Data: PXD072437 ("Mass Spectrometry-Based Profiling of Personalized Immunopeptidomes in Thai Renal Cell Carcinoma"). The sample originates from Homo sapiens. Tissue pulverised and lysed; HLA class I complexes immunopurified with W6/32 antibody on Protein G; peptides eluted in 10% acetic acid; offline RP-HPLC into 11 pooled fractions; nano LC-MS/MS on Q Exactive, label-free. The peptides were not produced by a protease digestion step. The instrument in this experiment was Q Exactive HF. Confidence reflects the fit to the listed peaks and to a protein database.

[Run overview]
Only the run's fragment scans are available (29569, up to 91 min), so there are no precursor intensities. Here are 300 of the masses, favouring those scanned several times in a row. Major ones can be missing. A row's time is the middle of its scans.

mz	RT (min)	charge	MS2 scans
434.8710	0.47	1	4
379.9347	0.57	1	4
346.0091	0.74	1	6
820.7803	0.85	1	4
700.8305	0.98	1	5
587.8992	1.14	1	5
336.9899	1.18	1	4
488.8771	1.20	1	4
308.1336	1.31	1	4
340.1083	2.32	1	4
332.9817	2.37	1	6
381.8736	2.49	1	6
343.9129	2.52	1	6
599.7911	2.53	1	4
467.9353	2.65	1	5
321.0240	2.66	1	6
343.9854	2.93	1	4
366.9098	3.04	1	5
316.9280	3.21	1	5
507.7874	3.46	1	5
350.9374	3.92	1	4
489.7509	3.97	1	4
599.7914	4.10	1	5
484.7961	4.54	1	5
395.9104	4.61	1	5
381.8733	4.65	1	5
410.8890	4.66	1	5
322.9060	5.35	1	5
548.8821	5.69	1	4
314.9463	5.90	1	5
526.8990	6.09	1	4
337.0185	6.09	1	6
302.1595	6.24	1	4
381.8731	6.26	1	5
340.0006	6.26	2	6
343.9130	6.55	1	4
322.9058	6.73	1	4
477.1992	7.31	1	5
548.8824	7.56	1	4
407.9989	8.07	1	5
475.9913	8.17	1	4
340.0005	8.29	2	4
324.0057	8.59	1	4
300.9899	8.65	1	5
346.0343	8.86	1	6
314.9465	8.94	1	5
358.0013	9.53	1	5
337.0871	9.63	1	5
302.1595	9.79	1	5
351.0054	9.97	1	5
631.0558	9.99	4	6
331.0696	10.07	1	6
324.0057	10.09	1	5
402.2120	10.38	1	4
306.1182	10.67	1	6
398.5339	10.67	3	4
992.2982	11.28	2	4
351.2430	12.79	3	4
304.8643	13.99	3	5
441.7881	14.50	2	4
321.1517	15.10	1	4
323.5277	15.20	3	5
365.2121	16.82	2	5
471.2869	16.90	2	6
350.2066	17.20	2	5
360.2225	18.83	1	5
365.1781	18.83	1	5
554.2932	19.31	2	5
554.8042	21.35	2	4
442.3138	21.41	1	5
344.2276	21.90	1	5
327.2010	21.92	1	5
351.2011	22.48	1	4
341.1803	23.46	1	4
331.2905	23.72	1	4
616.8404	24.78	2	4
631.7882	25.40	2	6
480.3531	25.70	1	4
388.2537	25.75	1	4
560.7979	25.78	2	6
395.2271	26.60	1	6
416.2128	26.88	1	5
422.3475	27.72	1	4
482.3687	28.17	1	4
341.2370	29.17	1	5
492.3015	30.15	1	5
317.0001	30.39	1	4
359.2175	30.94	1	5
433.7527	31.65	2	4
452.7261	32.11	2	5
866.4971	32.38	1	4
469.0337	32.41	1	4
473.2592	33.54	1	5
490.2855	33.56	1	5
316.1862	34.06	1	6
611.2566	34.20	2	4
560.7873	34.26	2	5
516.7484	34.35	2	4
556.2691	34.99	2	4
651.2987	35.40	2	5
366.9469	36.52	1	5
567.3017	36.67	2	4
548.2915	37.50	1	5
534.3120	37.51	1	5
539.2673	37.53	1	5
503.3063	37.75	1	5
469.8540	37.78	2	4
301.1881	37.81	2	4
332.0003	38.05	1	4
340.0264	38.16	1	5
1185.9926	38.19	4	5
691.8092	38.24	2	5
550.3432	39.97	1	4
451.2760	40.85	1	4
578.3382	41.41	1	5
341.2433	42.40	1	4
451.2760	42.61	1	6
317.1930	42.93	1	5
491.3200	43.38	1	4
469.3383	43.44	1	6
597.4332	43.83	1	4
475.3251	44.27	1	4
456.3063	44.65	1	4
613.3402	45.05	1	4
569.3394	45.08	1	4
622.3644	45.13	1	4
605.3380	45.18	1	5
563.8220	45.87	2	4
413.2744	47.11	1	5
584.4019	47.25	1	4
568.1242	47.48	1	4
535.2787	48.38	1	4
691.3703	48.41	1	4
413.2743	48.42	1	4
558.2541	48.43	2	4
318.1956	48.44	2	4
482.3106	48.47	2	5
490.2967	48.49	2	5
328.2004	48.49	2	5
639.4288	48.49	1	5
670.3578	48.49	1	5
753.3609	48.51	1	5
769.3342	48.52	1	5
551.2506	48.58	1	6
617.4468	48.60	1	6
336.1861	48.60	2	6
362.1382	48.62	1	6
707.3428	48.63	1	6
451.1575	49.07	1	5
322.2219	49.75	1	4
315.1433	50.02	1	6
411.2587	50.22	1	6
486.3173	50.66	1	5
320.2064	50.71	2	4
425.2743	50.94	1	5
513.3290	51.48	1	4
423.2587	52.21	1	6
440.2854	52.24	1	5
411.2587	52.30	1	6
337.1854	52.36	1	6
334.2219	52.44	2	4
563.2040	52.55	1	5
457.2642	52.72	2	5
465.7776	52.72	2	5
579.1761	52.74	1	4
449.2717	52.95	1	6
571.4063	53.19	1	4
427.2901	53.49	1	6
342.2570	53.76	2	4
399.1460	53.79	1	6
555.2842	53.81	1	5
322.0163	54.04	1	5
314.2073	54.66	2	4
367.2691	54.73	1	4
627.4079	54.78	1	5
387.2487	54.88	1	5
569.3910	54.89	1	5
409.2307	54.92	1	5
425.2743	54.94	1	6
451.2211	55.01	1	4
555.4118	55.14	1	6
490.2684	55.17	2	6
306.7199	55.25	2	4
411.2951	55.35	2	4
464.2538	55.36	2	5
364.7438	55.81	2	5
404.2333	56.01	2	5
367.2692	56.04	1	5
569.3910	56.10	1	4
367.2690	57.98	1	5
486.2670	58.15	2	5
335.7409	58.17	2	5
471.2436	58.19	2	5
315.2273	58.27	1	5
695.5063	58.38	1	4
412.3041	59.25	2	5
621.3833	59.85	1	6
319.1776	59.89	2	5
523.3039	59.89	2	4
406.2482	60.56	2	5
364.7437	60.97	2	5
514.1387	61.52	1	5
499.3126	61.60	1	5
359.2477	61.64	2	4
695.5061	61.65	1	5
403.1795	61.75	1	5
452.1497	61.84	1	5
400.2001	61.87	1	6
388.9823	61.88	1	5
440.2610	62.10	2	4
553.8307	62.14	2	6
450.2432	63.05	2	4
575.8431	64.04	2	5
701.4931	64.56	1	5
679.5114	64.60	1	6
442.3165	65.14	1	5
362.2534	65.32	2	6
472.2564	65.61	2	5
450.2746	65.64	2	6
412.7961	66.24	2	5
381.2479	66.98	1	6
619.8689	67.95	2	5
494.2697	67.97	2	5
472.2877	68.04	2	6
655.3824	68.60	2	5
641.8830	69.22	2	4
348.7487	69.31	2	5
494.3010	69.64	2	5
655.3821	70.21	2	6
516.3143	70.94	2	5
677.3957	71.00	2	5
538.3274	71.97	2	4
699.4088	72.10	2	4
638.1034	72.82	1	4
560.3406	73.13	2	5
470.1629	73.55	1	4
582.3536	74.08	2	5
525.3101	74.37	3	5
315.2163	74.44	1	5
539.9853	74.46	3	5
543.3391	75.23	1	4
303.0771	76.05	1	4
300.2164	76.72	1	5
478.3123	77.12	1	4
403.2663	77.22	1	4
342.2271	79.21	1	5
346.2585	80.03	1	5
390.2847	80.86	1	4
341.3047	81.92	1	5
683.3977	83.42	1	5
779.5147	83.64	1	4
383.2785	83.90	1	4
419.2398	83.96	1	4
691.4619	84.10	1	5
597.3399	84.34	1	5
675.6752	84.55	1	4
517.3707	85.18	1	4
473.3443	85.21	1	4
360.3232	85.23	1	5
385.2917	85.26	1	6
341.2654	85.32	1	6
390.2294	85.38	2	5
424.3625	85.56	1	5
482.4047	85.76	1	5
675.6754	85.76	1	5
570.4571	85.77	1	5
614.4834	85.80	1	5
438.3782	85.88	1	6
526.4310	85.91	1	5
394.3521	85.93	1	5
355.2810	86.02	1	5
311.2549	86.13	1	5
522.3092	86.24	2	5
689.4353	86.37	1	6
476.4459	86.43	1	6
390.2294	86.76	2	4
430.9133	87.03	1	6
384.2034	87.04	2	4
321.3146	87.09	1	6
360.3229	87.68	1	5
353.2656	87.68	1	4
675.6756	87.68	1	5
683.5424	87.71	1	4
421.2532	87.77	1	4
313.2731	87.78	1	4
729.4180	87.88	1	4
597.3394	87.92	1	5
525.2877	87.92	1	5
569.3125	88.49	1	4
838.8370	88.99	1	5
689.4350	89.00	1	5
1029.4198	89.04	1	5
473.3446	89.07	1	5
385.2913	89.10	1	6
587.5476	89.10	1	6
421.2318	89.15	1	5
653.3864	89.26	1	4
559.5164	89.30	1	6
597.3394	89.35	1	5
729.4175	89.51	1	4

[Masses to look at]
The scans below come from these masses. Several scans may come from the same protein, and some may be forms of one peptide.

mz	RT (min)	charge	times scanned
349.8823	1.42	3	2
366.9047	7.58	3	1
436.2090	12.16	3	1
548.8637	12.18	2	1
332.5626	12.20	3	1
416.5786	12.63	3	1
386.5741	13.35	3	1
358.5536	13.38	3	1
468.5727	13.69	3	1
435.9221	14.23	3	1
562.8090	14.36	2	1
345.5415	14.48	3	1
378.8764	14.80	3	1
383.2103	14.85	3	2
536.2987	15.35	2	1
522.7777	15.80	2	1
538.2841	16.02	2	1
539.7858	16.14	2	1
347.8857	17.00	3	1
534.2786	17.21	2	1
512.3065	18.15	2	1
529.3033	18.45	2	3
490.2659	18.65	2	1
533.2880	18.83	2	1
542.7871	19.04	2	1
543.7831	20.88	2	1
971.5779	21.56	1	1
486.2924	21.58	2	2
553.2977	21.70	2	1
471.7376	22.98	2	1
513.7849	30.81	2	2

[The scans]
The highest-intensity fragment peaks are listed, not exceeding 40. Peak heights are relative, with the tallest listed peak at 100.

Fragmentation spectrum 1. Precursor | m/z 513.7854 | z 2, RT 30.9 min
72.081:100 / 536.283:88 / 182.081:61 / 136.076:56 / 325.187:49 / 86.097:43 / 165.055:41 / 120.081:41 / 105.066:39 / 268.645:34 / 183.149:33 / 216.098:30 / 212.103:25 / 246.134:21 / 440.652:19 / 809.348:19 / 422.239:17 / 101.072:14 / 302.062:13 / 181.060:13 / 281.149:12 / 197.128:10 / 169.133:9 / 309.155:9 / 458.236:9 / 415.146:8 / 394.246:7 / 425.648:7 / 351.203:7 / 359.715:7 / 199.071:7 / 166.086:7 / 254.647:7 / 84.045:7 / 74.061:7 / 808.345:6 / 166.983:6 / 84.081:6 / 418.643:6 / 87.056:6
Leading candidate: PVQPNPIVY, probability 99%
From: NADH dehydrogenase [ubiquinone] 1 beta subcomplex subunit 10 (NDUFB10, O96000)
Peak labels: imm(V) (72.081), b5 (536.283), y1 (182.081), imm(Y) (136.076), b3 (325.187), imm(L/I) (86.097), int PN (212.103), b4 (422.239), imm(Q) (101.072), y2 (281.149), b2 (197.128), a2 (169.133), int PNP (309.155), a4 (394.246), imm(Q-NH3) (84.045), imm(N) (87.056)

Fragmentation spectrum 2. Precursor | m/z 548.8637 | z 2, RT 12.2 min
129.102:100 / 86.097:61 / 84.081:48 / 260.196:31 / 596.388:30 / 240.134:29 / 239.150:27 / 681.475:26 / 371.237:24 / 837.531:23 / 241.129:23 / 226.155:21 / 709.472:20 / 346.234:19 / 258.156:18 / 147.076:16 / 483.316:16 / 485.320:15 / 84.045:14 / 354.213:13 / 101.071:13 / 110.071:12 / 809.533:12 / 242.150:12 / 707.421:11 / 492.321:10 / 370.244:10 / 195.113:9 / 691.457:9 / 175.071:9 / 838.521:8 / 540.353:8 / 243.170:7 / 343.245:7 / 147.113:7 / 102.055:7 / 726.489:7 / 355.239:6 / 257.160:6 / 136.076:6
Leading candidate: TRIPKIQKL, probability 99%
From: Heat shock cognate 71 kDa protein (HSPA8, P11142) (or a close relative)
Peak labels: imm(L/I) (86.097), imm(K-NH3) (84.081), y2 (260.196), b5 (596.388), a6 (681.475), b3 (371.237), b7 (837.531), b2-NH3 (241.129), int PK (226.155), b6 (709.472), b6-H2O^2 (346.234), b2 (258.156), b8^2 (483.316), imm(Q-NH3) (84.045), b3-NH3 (354.213), imm(Q) (101.071), a7 (809.533), int IQ (242.150), y3-H2O (370.244), b6-H2O (691.457), p-NH3^2 (540.353), y2-NH3 (243.170), a3 (343.245), y6 (726.489), b6^2 (355.239), int QK (257.160)

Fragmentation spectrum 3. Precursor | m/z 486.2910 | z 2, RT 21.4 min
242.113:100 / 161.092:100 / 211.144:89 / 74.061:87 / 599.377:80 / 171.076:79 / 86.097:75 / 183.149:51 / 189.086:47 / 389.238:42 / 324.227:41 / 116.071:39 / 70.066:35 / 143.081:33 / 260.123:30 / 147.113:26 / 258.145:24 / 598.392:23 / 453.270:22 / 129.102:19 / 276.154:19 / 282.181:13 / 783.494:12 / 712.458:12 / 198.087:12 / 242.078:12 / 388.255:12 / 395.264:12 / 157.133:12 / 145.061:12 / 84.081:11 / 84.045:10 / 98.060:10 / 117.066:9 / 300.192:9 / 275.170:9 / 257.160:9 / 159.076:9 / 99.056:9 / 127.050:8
Leading candidate: TSAIPLLEK, probability 65% / TSIAPLLEK, probability 5% / anything else, probability 30%
The order of two neighbouring residues is in doubt.
Peak labels (best match): b3-H2O (242.113), a2 (161.092), int IP (211.144), a1 (74.061), y5 (599.377), b2-H2O (171.076), imm(L/I) (86.097), int IP-CO (183.149), b2 (189.086), y3 (389.238), int IPL (324.227), imm(P) (70.066), b3 (260.123), y1 (147.113), y2-H2O (258.145), int PLLE (453.270), y1-H2O (129.102), y2 (276.154), int AIP (282.181), y7 (783.494), y6 (712.458), int AIPL (395.264), imm(K-NH3) (84.081), imm(E-H2O) (84.045), y5^2 (300.192), int SA (159.076)

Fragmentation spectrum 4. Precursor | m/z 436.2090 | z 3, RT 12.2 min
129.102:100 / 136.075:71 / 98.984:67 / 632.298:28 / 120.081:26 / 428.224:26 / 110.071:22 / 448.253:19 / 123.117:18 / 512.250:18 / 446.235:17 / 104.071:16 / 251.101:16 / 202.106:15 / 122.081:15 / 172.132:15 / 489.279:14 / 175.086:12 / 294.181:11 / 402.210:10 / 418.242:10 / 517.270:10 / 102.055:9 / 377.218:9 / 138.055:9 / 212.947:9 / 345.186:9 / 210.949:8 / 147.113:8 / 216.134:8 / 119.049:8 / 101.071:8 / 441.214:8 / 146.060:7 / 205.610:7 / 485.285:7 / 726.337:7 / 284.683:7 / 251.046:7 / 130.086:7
Leading candidate: RTSTADYAM[Oxidation]FK, probability 99%
From: Fibrinogen gamma chain (FGG, P02679)
Peak labels: y1-H2O (129.102), imm(Y) (136.075), b6 (632.298), imm(F) (120.081), b4-H2O (428.224), y4-CH4SO (448.253), y4 (512.250), b4 (446.235), a5 (489.279), y2 (294.181), a4 (418.242), b5 (517.270), y3-CH4SO (377.218), b3 (345.186), y1 (147.113), y3 (441.214), y6-CH4SO (726.337), y1-NH3 (130.086)

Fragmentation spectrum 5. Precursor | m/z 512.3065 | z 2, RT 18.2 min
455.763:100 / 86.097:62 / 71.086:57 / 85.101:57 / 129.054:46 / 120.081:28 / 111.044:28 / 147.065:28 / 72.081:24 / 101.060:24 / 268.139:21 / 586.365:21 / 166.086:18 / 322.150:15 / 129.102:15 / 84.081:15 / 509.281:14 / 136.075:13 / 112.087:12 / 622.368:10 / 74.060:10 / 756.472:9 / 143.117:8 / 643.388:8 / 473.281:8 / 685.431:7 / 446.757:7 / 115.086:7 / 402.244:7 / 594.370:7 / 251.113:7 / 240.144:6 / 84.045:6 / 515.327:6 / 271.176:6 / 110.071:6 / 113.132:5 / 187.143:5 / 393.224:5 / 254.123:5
Leading candidate: [Gln->pyro-Glu]-QRAVAINRL, probability 99%
From: DNA-directed RNA polymerase III subunit RPC6 (POLR3F, Q9H1D9)
Peak labels: imm(L/I) (86.097), imm(V) (72.081), b2 (268.139), y5 (586.365), b3-NH3 (322.150), b5 (509.281), imm(R-NH3) (112.087), b6 (622.368), y7 (756.472), y6 (685.431), b8^2 (446.757), y3 (402.244), a6 (594.370), b2-NH3 (251.113), a2 (240.144), a1 (84.045), y4 (515.327), y2-NH3 (271.176)

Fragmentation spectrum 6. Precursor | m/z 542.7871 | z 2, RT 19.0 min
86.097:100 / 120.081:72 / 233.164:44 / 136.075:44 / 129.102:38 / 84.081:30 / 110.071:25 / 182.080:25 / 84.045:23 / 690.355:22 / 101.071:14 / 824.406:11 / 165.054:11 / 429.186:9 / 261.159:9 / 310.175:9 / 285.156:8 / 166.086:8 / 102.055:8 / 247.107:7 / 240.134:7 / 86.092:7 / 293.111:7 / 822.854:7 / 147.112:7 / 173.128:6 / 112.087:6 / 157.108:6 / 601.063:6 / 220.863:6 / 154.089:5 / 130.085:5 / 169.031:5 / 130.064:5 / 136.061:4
Leading candidate: not identified

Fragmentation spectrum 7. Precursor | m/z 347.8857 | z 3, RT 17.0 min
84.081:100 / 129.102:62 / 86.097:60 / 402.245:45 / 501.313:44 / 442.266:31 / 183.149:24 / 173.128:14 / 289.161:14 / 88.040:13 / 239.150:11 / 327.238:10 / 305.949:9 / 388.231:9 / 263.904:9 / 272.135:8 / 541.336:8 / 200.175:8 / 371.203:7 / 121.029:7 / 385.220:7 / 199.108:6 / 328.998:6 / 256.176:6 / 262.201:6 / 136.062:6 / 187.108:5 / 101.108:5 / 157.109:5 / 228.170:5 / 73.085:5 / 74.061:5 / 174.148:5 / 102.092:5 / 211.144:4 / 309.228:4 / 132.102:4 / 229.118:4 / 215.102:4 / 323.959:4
Leading candidate: KVVDVVRNL, probability 99%
From: Interferon-induced GTP-binding protein Mx1 (MX1, P20591)
Peak labels: imm(K-NH3) (84.081), imm(L/I) (86.097), y3 (402.245), y4 (501.313), b4 (442.266), imm(D) (88.040), b3 (327.238), b5 (541.336), a2 (200.175), y3-NH3 (385.220), int VR (256.176), int VD-CO (187.108), a1 (101.108), b2 (228.170), b2-NH3 (211.144), b3-H2O (309.228), y1 (132.102), y2-NH3 (229.118), int VD (215.102)

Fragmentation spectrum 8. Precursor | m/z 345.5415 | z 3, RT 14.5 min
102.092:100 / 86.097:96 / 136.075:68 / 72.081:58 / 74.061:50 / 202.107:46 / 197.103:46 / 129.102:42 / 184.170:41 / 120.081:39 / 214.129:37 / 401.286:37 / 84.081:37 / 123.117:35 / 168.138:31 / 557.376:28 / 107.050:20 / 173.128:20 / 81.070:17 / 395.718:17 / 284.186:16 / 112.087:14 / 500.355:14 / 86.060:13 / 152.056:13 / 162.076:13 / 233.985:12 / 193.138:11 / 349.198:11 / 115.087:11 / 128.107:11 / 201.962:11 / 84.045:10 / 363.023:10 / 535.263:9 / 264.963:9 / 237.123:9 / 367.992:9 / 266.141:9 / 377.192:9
Leading candidate: GRYTGVRII, probability 99%
From: Sterile alpha motif domain-containing protein 9-like (SAMD9L, Q8IVG5)
Peak labels: imm(L/I) (86.097), imm(Y) (136.075), imm(V) (72.081), imm(T) (74.061), b2-NH3 (197.103), b2 (214.129), y3 (401.286), y5 (557.376), b7^2 (395.718), imm(R-NH3) (112.087), y4 (500.355), a3 (349.198), b5 (535.263), b3 (377.192)

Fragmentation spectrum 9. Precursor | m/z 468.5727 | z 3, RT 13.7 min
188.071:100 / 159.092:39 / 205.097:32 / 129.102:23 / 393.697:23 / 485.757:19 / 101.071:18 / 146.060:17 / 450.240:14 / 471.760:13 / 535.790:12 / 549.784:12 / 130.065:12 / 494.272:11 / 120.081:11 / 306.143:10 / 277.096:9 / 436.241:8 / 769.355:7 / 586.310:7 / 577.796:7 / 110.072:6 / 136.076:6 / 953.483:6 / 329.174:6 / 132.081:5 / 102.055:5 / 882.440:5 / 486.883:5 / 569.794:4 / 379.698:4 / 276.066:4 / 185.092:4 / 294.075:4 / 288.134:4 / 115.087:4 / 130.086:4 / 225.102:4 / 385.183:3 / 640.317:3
Leading candidate: RTRNEELAQTW, probability 99%
From: Nuclear protein localization protein 4 homolog (NPLOC4, Q8TAT6)
Peak labels: imm(W) (159.092), y1 (205.097), b6^2 (393.697), b8^2 (485.757), imm(Q) (101.071), b7^2 (450.240), b9^2 (549.784), y2 (306.143), b6-NH3 (769.355), b8-NH3 (953.483), b5^2 (329.174), imm(E) (102.055), b7-NH3 (882.440), y2-H2O (288.134), b6-NH3^2 (385.183), b5-NH3 (640.317)

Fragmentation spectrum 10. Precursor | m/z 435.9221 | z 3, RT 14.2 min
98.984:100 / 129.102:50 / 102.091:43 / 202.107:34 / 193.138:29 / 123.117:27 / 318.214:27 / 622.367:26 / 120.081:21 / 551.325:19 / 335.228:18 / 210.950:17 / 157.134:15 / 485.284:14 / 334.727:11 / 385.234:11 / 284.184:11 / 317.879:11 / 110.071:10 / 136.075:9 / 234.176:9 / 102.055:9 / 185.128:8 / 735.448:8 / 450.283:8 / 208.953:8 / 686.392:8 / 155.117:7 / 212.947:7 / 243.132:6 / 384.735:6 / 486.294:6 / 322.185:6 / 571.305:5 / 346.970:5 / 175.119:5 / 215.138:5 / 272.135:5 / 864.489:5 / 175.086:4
Leading candidate: KALEELATKRF, probability 99%
From: Tubulin polymerization-promoting protein family member 3 (TPPP3, Q9BW30)
Peak labels: y5 (622.367), imm(F) (120.081), y4 (551.325), imm(E) (102.055), y6 (735.448), y3 (450.283), y2 (322.185), b5 (571.305), y7 (864.489)

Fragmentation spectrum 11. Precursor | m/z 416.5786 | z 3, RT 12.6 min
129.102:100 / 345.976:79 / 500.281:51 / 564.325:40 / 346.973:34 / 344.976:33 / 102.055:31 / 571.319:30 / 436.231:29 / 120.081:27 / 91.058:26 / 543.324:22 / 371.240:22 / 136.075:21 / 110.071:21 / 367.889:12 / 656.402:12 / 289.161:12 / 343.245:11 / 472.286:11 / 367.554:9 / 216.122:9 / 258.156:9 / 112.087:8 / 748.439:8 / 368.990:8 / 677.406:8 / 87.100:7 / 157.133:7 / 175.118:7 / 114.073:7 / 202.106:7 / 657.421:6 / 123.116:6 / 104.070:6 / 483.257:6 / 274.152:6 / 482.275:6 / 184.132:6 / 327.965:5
Leading candidate: RTIEALKNRF, probability 99%
From: Uveal autoantigen with coiled-coil domains and ankyrin repeats (UACA, Q9BZF9)
Peak labels: b4 (500.281), y4 (564.325), imm(E) (102.055), b5 (571.319), y3 (436.231), imm(F) (120.081), a5 (543.324), b3 (371.240), a3 (343.245), a4 (472.286), b2 (258.156), imm(R-NH3) (112.087), y6 (748.439), y5 (677.406), b4-NH3 (483.257), y4-NH3^2 (274.152), b4-H2O (482.275)

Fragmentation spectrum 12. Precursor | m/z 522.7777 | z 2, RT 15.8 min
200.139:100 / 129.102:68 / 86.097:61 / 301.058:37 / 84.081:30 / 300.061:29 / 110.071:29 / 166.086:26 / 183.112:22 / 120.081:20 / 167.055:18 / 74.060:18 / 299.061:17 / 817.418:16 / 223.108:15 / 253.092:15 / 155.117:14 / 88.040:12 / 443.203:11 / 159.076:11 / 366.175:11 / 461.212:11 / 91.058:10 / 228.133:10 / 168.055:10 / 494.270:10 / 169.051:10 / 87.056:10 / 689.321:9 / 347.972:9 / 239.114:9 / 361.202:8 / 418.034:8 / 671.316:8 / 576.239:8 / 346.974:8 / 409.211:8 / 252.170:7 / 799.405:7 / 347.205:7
Leading candidate: NLKIDHTGF, probability 99%
From: Gamma-adducin (ADD3, Q9UEY8)
Peak labels: a2 (200.139), imm(L/I) (86.097), imm(K-NH3) (84.081), imm(H) (110.071), y1 (166.086), imm(F) (120.081), imm(T) (74.060), y7 (817.418), y2 (223.108), int DH (253.092), imm(D) (88.040), y4-H2O (443.203), int TG (159.076), int IDH (366.175), y4 (461.212), b2 (228.133), int KIDH (494.270), a1 (87.056), y6 (689.321), int HT (239.114), b6^2 (361.202), y6-H2O (671.316), y5 (576.239), y7^2 (409.211), y7-H2O (799.405)

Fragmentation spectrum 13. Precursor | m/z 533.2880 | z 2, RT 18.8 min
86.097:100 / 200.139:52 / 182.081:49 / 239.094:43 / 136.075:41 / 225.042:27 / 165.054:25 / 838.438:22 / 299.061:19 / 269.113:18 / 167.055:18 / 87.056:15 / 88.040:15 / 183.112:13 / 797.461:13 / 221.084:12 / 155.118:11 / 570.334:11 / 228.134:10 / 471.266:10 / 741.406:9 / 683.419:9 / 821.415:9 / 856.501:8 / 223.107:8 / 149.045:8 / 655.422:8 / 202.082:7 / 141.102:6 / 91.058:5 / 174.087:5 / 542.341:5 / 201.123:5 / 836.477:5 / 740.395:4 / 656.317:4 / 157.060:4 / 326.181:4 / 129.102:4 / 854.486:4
Leading candidate: NLSRVINSY, probability 99%
From: ADP-ribosylation factor-binding protein GGA3 (GGA3, Q9NZ52)
Peak labels: imm(L/I) (86.097), a2 (200.139), y1 (182.081), imm(Y) (136.075), y7 (838.438), y2 (269.113), a1 (87.056), int LS-H2O (183.112), b7 (797.461), b5 (570.334), b2 (228.134), b4 (471.266), b6 (683.419), y7-NH3 (821.415), a6 (655.422), int NS (202.082), int NS-CO (174.087), a5 (542.341), int LS (201.123)

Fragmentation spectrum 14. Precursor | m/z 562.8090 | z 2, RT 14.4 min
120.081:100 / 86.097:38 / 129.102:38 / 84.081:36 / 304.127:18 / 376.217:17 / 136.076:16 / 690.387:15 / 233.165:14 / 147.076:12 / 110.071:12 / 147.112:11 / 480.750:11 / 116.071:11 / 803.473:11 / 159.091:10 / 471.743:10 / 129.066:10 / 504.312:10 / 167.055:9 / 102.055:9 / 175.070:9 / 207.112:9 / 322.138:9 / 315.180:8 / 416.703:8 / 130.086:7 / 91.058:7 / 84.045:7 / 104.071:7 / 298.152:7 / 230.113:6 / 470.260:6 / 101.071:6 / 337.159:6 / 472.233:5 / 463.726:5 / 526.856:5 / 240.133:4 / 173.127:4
Leading candidate: SSFLWKTQK, probability 99%
From: Alpha-methylacyl-CoA racemase (AMACR, Q9UHK6)
Peak labels: imm(F) (120.081), imm(L/I) (86.097), y1-H2O (129.102), imm(K-NH3) (84.081), b3-H2O (304.127), y3 (376.217), y5 (690.387), a2 (147.076), y1 (147.112), b8-H2O^2 (480.750), y6 (803.473), imm(W) (159.091), y4 (504.312), b2 (175.070), b3 (322.138), int WK (315.180), y1-NH3 (130.086), imm(Q-NH3) (84.045), int TQ (230.113), imm(Q) (101.071)

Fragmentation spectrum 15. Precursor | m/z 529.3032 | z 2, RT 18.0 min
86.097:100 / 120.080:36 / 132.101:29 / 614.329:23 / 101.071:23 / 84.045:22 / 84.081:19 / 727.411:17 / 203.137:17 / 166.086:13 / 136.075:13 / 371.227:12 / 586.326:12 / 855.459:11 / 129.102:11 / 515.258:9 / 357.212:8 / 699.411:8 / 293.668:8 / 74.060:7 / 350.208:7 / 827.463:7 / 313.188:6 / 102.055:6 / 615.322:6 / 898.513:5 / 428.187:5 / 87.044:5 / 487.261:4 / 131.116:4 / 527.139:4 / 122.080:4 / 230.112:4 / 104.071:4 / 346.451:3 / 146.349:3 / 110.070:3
Leading candidate: TQREVIQAL, probability 99%
From: Nuclear pore membrane glycoprotein 210 (NUP210, Q8TEM1)
Peak labels: imm(L/I) (86.097), y1 (132.101), b5 (614.329), imm(Q) (101.071), imm(E-H2O) (84.045), b6 (727.411), y2 (203.137), a5 (586.326), b7 (855.459), b4 (515.258), a6 (699.411), a1 (74.060), y3-H2O (313.188), imm(E) (102.055), a4 (487.261), b2 (230.112)

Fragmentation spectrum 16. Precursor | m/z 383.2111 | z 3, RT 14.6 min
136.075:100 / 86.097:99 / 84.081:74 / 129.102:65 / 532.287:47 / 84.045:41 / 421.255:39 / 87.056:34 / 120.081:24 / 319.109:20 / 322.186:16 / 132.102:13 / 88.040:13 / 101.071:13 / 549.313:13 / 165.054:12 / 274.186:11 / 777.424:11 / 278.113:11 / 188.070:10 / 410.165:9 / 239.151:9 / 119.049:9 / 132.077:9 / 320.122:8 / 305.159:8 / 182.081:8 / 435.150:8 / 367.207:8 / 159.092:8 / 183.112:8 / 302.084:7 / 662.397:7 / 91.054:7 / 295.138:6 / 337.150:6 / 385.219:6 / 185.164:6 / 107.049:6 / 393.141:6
Leading candidate: NQKDLQVRF, probability 99%
From: UDP-glucose:glycoprotein glucosyltransferase 2 (UGGT2, Q9NYU1)
Peak labels: imm(L/I) (86.097), imm(K-NH3) (84.081), y4-NH3 (532.287), imm(Q-NH3) (84.045), y3 (421.255), a1 (87.056), imm(F) (120.081), y2 (322.186), imm(D) (88.040), imm(Q) (101.071), y4 (549.313), y6 (777.424), y2-NH3 (305.159), y5 (662.397)

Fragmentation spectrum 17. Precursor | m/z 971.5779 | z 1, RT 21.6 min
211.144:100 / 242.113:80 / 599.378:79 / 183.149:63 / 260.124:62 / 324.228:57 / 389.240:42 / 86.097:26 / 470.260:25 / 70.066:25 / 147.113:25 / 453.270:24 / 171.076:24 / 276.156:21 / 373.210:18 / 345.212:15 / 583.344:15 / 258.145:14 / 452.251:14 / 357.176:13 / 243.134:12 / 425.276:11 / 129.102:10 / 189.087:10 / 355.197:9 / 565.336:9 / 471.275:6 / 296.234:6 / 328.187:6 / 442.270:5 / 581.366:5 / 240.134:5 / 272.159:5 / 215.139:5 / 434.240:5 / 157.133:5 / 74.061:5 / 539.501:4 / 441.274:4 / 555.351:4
Leading candidate: TSAIPLLEK, probability 40% / TSIAPLLEK, probability 35% / anything else, probability 25%
The order of two neighbouring residues is in doubt.
Peak labels (best match): int IP (211.144), y5 (599.378), int IP-CO (183.149), b3 (260.124), int IPL (324.228), y3 (389.240), imm(L/I) (86.097), b5 (470.260), imm(P) (70.066), y1 (147.113), int PLLE (453.270), y2 (276.156), b4 (373.210), a4 (345.212), b6 (583.344), y2-H2O (258.145), b5-H2O (452.251), int LE (243.134), y1-H2O (129.102), b2 (189.087), b4-H2O (355.197), b6-H2O (565.336), y5-H2O (581.366), int SAI (272.159), int LE-CO (215.139), a1 (74.061), a6 (555.351)

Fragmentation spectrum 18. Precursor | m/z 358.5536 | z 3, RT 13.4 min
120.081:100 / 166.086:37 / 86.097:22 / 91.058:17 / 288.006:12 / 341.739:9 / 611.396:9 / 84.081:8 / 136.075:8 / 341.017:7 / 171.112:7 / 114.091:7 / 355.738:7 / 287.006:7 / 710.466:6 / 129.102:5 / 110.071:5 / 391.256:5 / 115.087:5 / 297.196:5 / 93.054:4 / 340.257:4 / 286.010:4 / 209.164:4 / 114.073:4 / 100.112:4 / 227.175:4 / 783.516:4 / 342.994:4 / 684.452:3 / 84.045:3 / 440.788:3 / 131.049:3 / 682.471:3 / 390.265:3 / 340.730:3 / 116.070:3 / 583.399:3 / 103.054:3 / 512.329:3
Leading candidate: VQRKVVPTF, probability 98%
From: HAUS augmin-like complex subunit 5 (HAUS5, O94927)
Peak labels: imm(F) (120.081), y1 (166.086), b5 (611.396), imm(K-NH3) (84.081), b6^2 (355.738), b6 (710.466), b5-H2O^2 (297.196), imm(Q-NH3) (84.045), a6 (682.471), a5 (583.399), b4 (512.329)

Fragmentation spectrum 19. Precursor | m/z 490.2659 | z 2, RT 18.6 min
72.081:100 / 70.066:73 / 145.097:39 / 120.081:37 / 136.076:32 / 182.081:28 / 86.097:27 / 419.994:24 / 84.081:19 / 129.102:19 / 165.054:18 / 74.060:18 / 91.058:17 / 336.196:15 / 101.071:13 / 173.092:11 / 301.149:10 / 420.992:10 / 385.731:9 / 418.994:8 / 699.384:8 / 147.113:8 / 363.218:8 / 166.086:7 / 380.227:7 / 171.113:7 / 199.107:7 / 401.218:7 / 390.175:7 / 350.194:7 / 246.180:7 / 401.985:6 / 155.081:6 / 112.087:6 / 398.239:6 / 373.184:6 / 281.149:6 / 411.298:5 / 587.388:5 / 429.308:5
Leading candidate: PTKAPGFVY, probability 98%
From: CCR4-NOT transcription complex subunit 1 (CNOT1, A5YKK6)
Peak labels: imm(V) (72.081), imm(P) (70.066), imm(F) (120.081), imm(Y) (136.076), y1 (182.081), imm(K-NH3) (84.081), imm(T) (74.060), b7 (699.384), b4-H2O (380.227), a2 (171.113), b2 (199.107), int PGFV (401.218), b7^2 (350.194), int PG (155.081), b4 (398.239), int APGF (373.184), y2 (281.149)

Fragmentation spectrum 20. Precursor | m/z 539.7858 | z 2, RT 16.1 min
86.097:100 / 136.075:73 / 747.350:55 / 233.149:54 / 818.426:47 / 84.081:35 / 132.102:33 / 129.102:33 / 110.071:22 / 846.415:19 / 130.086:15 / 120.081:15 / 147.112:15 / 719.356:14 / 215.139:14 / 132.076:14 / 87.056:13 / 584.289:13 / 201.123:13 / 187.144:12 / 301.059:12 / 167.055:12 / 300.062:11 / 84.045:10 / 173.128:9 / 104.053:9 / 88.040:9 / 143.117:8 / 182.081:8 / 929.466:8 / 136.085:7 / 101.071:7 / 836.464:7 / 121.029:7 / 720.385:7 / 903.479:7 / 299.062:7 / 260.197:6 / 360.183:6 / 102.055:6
Leading candidate: NQNRAYVTL, probability 99%
From: E3 SUMO-protein ligase ZBED1 (ZBED1, O96006)
Peak labels: imm(L/I) (86.097), imm(Y) (136.075), b6 (747.350), y2 (233.149), a7 (818.426), y1 (132.102), b7 (846.415), a6 (719.356), y2-H2O (215.139), a1 (87.056), b5 (584.289), int VT (201.123), imm(Q-NH3) (84.045), int VT-CO (173.128), b8-H2O (929.466), imm(Q) (101.071), y7 (836.464)

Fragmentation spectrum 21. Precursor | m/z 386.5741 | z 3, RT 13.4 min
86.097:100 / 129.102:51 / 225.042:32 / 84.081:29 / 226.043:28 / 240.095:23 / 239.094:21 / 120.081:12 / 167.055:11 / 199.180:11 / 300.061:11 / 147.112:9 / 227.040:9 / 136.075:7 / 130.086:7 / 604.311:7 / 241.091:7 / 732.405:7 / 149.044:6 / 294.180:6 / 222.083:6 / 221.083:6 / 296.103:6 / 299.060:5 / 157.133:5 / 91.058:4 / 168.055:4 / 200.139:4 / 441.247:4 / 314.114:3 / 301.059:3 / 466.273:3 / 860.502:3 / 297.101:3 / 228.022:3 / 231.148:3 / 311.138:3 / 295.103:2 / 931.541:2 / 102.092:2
Leading candidate: IIAKKYFFK, probability 99%
From: Hepatitis A virus cellular receptor 1 (HAVCR1, Q96D42)
Peak labels: imm(L/I) (86.097), y1-H2O (129.102), imm(K-NH3) (84.081), imm(F) (120.081), a2 (199.180), y1 (147.112), imm(Y) (136.075), y1-NH3 (130.086), y4 (604.311), y5 (732.405), y2 (294.180), y3 (441.247), y7^2 (466.273), y6 (860.502), y7 (931.541)

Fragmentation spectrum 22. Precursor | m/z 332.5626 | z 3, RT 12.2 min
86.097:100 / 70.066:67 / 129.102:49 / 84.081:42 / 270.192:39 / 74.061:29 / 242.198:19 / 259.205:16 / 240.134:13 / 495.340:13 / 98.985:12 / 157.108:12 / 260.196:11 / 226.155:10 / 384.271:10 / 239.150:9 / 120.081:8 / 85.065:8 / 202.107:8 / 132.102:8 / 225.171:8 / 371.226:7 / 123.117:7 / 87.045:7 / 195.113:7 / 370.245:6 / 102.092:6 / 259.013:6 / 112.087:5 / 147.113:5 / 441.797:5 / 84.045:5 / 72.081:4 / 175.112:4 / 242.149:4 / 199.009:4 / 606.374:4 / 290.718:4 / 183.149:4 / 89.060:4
Relative to scan 2, the neutral mass is about 101.05 Da lighter. Recurring here: scan 2's y2. Shifted by that mass: scan 2's b3 to 270.192 (b2 here), b5 to 495.340 (b4 here).
Leading candidate: RIPKIQKL, probability 98%
From: Heat shock cognate 71 kDa protein (HSPA8, P11142) (or a close relative)
Peak labels: imm(L/I) (86.097), imm(P) (70.066), imm(K-NH3) (84.081), b2 (270.192), a2 (242.198), b4 (495.340), y2 (260.196), int PK (226.155), y1 (132.102), y3-NH3 (371.226), y3-H2O (370.245), imm(R-NH3) (112.087), imm(Q-NH3) (84.045), int IQ (242.149)

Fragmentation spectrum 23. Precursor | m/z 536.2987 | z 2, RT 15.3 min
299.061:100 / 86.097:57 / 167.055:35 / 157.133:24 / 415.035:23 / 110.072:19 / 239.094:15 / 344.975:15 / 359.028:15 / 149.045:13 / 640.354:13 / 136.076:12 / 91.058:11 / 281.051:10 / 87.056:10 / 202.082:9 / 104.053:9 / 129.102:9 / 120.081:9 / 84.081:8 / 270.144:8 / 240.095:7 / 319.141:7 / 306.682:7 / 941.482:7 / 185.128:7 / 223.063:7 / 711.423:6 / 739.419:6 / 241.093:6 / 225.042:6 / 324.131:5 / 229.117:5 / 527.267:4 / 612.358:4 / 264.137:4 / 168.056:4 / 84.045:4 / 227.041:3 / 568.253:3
Leading candidate: NQRQLVSNL, probability 85% / anything else, probability 15%
From: Myosin-11 (MYH11, P35749)
Peak labels: imm(L/I) (86.097), b5 (640.354), a1 (87.056), a6 (711.423), b6 (739.419), y2-NH3 (229.117), b4 (527.267), a5 (612.358), b4^2 (264.137), imm(Q-NH3) (84.045)

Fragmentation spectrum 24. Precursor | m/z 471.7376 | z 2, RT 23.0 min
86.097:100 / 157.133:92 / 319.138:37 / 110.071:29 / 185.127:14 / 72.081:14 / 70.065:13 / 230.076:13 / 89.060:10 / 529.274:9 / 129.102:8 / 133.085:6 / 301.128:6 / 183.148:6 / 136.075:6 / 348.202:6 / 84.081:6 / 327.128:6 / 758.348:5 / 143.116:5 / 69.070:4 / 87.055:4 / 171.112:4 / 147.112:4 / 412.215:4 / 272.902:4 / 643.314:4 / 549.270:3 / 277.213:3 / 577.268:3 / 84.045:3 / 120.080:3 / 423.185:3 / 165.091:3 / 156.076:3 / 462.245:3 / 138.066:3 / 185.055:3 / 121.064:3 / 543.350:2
Leading candidate: AIDNPLHY, probability 75% / anything else, probability 25%
From: CCR4-NOT transcription complex subunit 1 (CNOT1, A5YKK6), if the peptide is right
Peak labels: imm(L/I) (86.097), a2 (157.133), y2 (319.138), imm(H) (110.071), b2 (185.127), imm(P) (70.065), int DN (230.076), y4 (529.274), y2-H2O (301.128), imm(Y) (136.075), int PLH (348.202), int DNP (327.128), y6 (758.348), imm(N) (87.055), y5 (643.314), int NPLH (462.245)

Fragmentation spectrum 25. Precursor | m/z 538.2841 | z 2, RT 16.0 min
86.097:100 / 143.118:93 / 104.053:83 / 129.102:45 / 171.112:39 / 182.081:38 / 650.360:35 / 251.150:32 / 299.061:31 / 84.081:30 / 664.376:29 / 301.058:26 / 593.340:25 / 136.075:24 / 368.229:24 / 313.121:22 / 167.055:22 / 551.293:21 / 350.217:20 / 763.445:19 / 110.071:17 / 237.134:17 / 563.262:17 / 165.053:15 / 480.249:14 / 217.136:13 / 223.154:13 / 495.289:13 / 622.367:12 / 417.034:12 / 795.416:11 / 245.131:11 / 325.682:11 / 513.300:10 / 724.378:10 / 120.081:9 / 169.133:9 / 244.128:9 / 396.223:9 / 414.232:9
Leading candidate: VADKVHLMY, probability 99%
From: E3 ubiquitin/ISG15 ligase TRIM25 (TRIM25, Q14258)
Peak labels: imm(L/I) (86.097), a2 (143.118), imm(M) (104.053), b2 (171.112), y1 (182.081), b6 (650.360), int HL (251.150), imm(K-NH3) (84.081), imm(Y) (136.075), y2 (313.121), int VHL (350.217), b7 (763.445), imm(H) (110.071), int VH (237.134), y4 (563.262), int LM-CO (217.136), int HL-CO (223.154), b5-H2O (495.289), a6 (622.367), int LM (245.131), b6^2 (325.682), b5 (513.300), int DK (244.128), b4-H2O (396.223), b4 (414.232)

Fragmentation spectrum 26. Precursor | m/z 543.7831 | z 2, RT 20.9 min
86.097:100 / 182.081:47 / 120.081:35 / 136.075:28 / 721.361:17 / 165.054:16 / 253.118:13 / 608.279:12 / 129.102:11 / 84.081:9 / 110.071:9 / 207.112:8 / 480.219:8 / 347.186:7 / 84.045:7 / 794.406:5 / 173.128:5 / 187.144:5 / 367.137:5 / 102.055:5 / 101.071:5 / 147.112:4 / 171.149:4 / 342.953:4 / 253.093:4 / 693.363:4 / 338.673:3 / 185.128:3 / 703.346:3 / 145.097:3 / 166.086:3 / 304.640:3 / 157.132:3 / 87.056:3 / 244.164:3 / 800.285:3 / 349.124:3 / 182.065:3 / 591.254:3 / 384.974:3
Leading candidate: LQHDNIIAY, probability 98%
From: Serine/threonine-protein kinase Nek9 (NEK9, Q8TD19)
Peak labels: imm(L/I) (86.097), y1 (182.081), imm(Y) (136.075), b6 (721.361), y2 (253.118), b5 (608.279), imm(H) (110.071), int HDNI (480.219), imm(Q-NH3) (84.045), int HDN (367.137), imm(Q) (101.071), int HD (253.093), a6 (693.363), int IA (185.128), b6-H2O (703.346), b5^2 (304.640), int IA-CO (157.132), imm(N) (87.056), b5-NH3 (591.254)

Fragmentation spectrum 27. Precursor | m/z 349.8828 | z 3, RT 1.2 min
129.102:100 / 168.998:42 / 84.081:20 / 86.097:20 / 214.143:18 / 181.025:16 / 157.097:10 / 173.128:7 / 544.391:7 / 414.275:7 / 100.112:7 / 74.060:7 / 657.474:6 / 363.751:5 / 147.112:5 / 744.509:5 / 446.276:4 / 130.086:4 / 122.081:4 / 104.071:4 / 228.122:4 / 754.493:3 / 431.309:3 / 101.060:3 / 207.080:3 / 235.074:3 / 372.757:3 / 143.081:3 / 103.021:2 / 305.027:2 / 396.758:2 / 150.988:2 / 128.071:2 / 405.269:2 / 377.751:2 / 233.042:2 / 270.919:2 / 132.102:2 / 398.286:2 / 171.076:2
Leading candidate: GVM[Oxidation]SLIRKK, probability 99%
From: Chromodomain-helicase-DNA-binding protein 4 (CHD4, Q14839)
Peak labels: a2 (129.102), imm(K-NH3) (84.081), imm(L/I) (86.097), b2 (157.097), y4 (544.391), y7-CH4SO^2 (414.275), y1^2 (74.060), y5 (657.474), y6-H2O^2 (363.751), y1 (147.112), y6 (744.509), y7^2 (446.276), y1-NH3 (130.086), y3 (431.309), int M[Oxidation]S-CO (207.080), int M[Oxidation]S (235.074), y6^2 (372.757), int IRK (398.286)

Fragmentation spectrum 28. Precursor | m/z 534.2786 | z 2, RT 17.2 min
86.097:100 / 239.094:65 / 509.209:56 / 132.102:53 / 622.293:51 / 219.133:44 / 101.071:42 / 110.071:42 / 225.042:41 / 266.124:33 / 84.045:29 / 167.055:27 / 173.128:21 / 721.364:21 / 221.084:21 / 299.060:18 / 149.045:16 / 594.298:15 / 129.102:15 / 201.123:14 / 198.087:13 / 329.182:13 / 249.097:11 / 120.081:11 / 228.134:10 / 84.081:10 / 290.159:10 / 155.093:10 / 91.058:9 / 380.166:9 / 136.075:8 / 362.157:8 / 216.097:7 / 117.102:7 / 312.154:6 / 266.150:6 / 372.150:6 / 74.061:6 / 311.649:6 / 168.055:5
Leading candidate: HQNEIVQSL, probability 99%
From: Small subunit processome component 20 homolog (UTP20, O75691)
Peak labels: imm(L/I) (86.097), b4 (509.209), y1 (132.102), b5 (622.293), y2 (219.133), imm(Q) (101.071), imm(H) (110.071), b2 (266.124), imm(E-H2O) (84.045), b6 (721.364), a5 (594.298), y2-H2O (201.123), int QS-H2O (198.087), y3-H2O (329.182), b2-NH3 (249.097), int VQ (228.134), b3 (380.166), b3-H2O (362.157), int QS (216.097), int QNE (372.150), b5^2 (311.649)

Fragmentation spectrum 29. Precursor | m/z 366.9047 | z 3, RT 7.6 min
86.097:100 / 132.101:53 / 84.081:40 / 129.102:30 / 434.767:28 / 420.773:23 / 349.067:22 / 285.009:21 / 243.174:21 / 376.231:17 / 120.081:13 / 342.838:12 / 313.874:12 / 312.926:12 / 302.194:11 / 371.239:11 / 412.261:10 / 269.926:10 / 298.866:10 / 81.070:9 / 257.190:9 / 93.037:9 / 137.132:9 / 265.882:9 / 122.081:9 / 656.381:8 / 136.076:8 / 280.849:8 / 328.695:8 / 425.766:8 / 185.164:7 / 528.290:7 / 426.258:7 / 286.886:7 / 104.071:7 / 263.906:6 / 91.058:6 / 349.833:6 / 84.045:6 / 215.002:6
Leading candidate: RQKDKLVVL, probability 95%
From: Sprouty-related, EVH1 domain-containing protein 2 (SPRED2, Q7Z698)
Peak labels: imm(L/I) (86.097), y1 (132.101), imm(K-NH3) (84.081), b7^2 (434.767), b6-H2O^2 (376.231), b5 (656.381), b5^2 (328.695), b7-H2O^2 (425.766), b4 (528.290), b7-NH3^2 (426.258), imm(Q-NH3) (84.045)

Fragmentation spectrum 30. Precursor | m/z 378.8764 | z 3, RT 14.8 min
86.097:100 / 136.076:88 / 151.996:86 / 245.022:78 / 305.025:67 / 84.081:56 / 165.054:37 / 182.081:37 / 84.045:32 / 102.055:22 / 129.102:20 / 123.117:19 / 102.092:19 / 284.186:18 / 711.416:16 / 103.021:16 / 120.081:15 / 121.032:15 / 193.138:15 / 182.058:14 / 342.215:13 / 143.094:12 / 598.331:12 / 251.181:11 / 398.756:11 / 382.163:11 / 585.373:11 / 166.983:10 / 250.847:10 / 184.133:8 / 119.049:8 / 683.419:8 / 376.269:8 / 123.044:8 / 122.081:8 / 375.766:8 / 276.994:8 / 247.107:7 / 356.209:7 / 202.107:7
Leading candidate: KSRPELLEY, probability 90%
From: E3 ubiquitin/ISG15 ligase TRIM25 (TRIM25, Q14258)
Peak labels: imm(L/I) (86.097), imm(Y) (136.076), imm(K-NH3) (84.081), y1 (182.081), imm(E-H2O) (84.045), imm(E) (102.055), b6 (711.416), b5 (598.331), a6 (683.419), b6^2 (356.209)

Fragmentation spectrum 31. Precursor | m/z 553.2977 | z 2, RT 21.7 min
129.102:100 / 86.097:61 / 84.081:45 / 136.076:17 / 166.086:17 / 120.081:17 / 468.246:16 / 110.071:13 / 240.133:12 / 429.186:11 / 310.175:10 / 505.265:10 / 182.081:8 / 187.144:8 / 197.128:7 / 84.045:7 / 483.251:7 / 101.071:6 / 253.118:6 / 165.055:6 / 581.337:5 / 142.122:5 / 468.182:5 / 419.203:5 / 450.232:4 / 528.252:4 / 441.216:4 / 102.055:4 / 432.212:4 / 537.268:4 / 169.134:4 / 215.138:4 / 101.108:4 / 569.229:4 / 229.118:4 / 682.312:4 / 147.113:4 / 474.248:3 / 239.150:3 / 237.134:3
Leading candidate: [Gln->pyro-Glu]-QLKDLSQKY, probability 98%
From: Uveal autoantigen with coiled-coil domains and ankyrin repeats (UACA, Q9BZF9)
Peak labels: imm(L/I) (86.097), imm(K-NH3) (84.081), imm(Y) (136.076), b4 (468.246), y2 (310.175), y1 (182.081), a2 (197.128), a1 (84.045), imm(Q) (101.071), b5 (581.337), b4-H2O (450.232), imm(K) (101.108)

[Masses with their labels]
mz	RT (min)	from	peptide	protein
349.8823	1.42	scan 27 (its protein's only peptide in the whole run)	GVM[Oxidation]SLIRKK	CHD4 (rests on one peptide)
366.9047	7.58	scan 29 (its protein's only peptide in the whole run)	RQKDKLVVL	SPRED2 (rests on one peptide)
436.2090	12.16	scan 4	RTSTADYAM[Oxidation]FK	FGG
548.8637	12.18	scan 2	TRIPKIQKL	HSPA8 (or a close relative)
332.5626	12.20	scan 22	RIPKIQKL	HSPA8 (or a close relative)
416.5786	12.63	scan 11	RTIEALKNRF	UACA
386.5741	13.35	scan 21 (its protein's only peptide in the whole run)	IIAKKYFFK	HAVCR1 (rests on one peptide)
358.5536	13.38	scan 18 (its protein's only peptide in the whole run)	VQRKVVPTF	HAUS5 (rests on one peptide)
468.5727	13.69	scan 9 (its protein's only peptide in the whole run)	RTRNEELAQTW	NPLOC4 (rests on one peptide)
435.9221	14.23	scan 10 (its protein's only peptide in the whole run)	KALEELATKRF	TPPP3 (rests on one peptide)
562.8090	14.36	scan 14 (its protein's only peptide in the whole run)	SSFLWKTQK	AMACR (rests on one peptide)
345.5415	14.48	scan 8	GRYTGVRII	SAMD9L
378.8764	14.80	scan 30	KSRPELLEY	TRIM25
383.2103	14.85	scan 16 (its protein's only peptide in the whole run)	NQKDLQVRF	UGGT2 (rests on one peptide)
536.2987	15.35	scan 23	NQRQLVSNL	MYH11
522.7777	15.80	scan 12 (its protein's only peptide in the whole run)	NLKIDHTGF	ADD3 (rests on one peptide)
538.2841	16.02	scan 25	VADKVHLMY	TRIM25
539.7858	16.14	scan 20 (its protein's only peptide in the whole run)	NQNRAYVTL	ZBED1 (rests on one peptide)
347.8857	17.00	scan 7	KVVDVVRNL	MX1
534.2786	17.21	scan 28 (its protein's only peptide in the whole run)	HQNEIVQSL	UTP20 (rests on one peptide)
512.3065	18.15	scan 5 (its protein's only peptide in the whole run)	[Gln->pyro-Glu]-QRAVAINRL	POLR3F (rests on one peptide)
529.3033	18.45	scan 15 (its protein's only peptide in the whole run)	TQREVIQAL	NUP210 (rests on one peptide)
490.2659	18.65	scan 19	PTKAPGFVY	CNOT1
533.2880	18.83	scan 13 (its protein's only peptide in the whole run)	NLSRVINSY	GGA3 (rests on one peptide)
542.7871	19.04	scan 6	unlabelled	-
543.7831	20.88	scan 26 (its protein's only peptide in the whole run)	LQHDNIIAY	NEK9 (rests on one peptide)
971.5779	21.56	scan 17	TSAIPLLEK (only a guess)	-
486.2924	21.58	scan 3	TSAIPLLEK (uncertain)	-
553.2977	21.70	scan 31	[Gln->pyro-Glu]-QLKDLSQKY	UACA
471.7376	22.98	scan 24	AIDNPLHY (uncertain)	CNOT1, if the peptide is right
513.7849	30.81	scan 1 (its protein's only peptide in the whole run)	PVQPNPIVY	NDUFB10 (rests on one peptide)

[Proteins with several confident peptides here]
- Scans 2 and 22: 2 peptides of Heat shock cognate 71 kDa protein (HSPA8, P11142). These scans cover residues 341-349 of its 646 residues. Each could also come from a close relative.
- Scans 11 and 31: 2 peptides of Uveal autoantigen with coiled-coil domains and ankyrin repeats (UACA, Q9BZF9). These scans cover residues 364-373 and 1071-1079 of its 1416 residues.
- Scans 25 and 30: 2 peptides of E3 ubiquitin/ISG15 ligase TRIM25 (TRIM25, Q14258). These scans cover residues 447-455 and 593-601 of its 630 residues.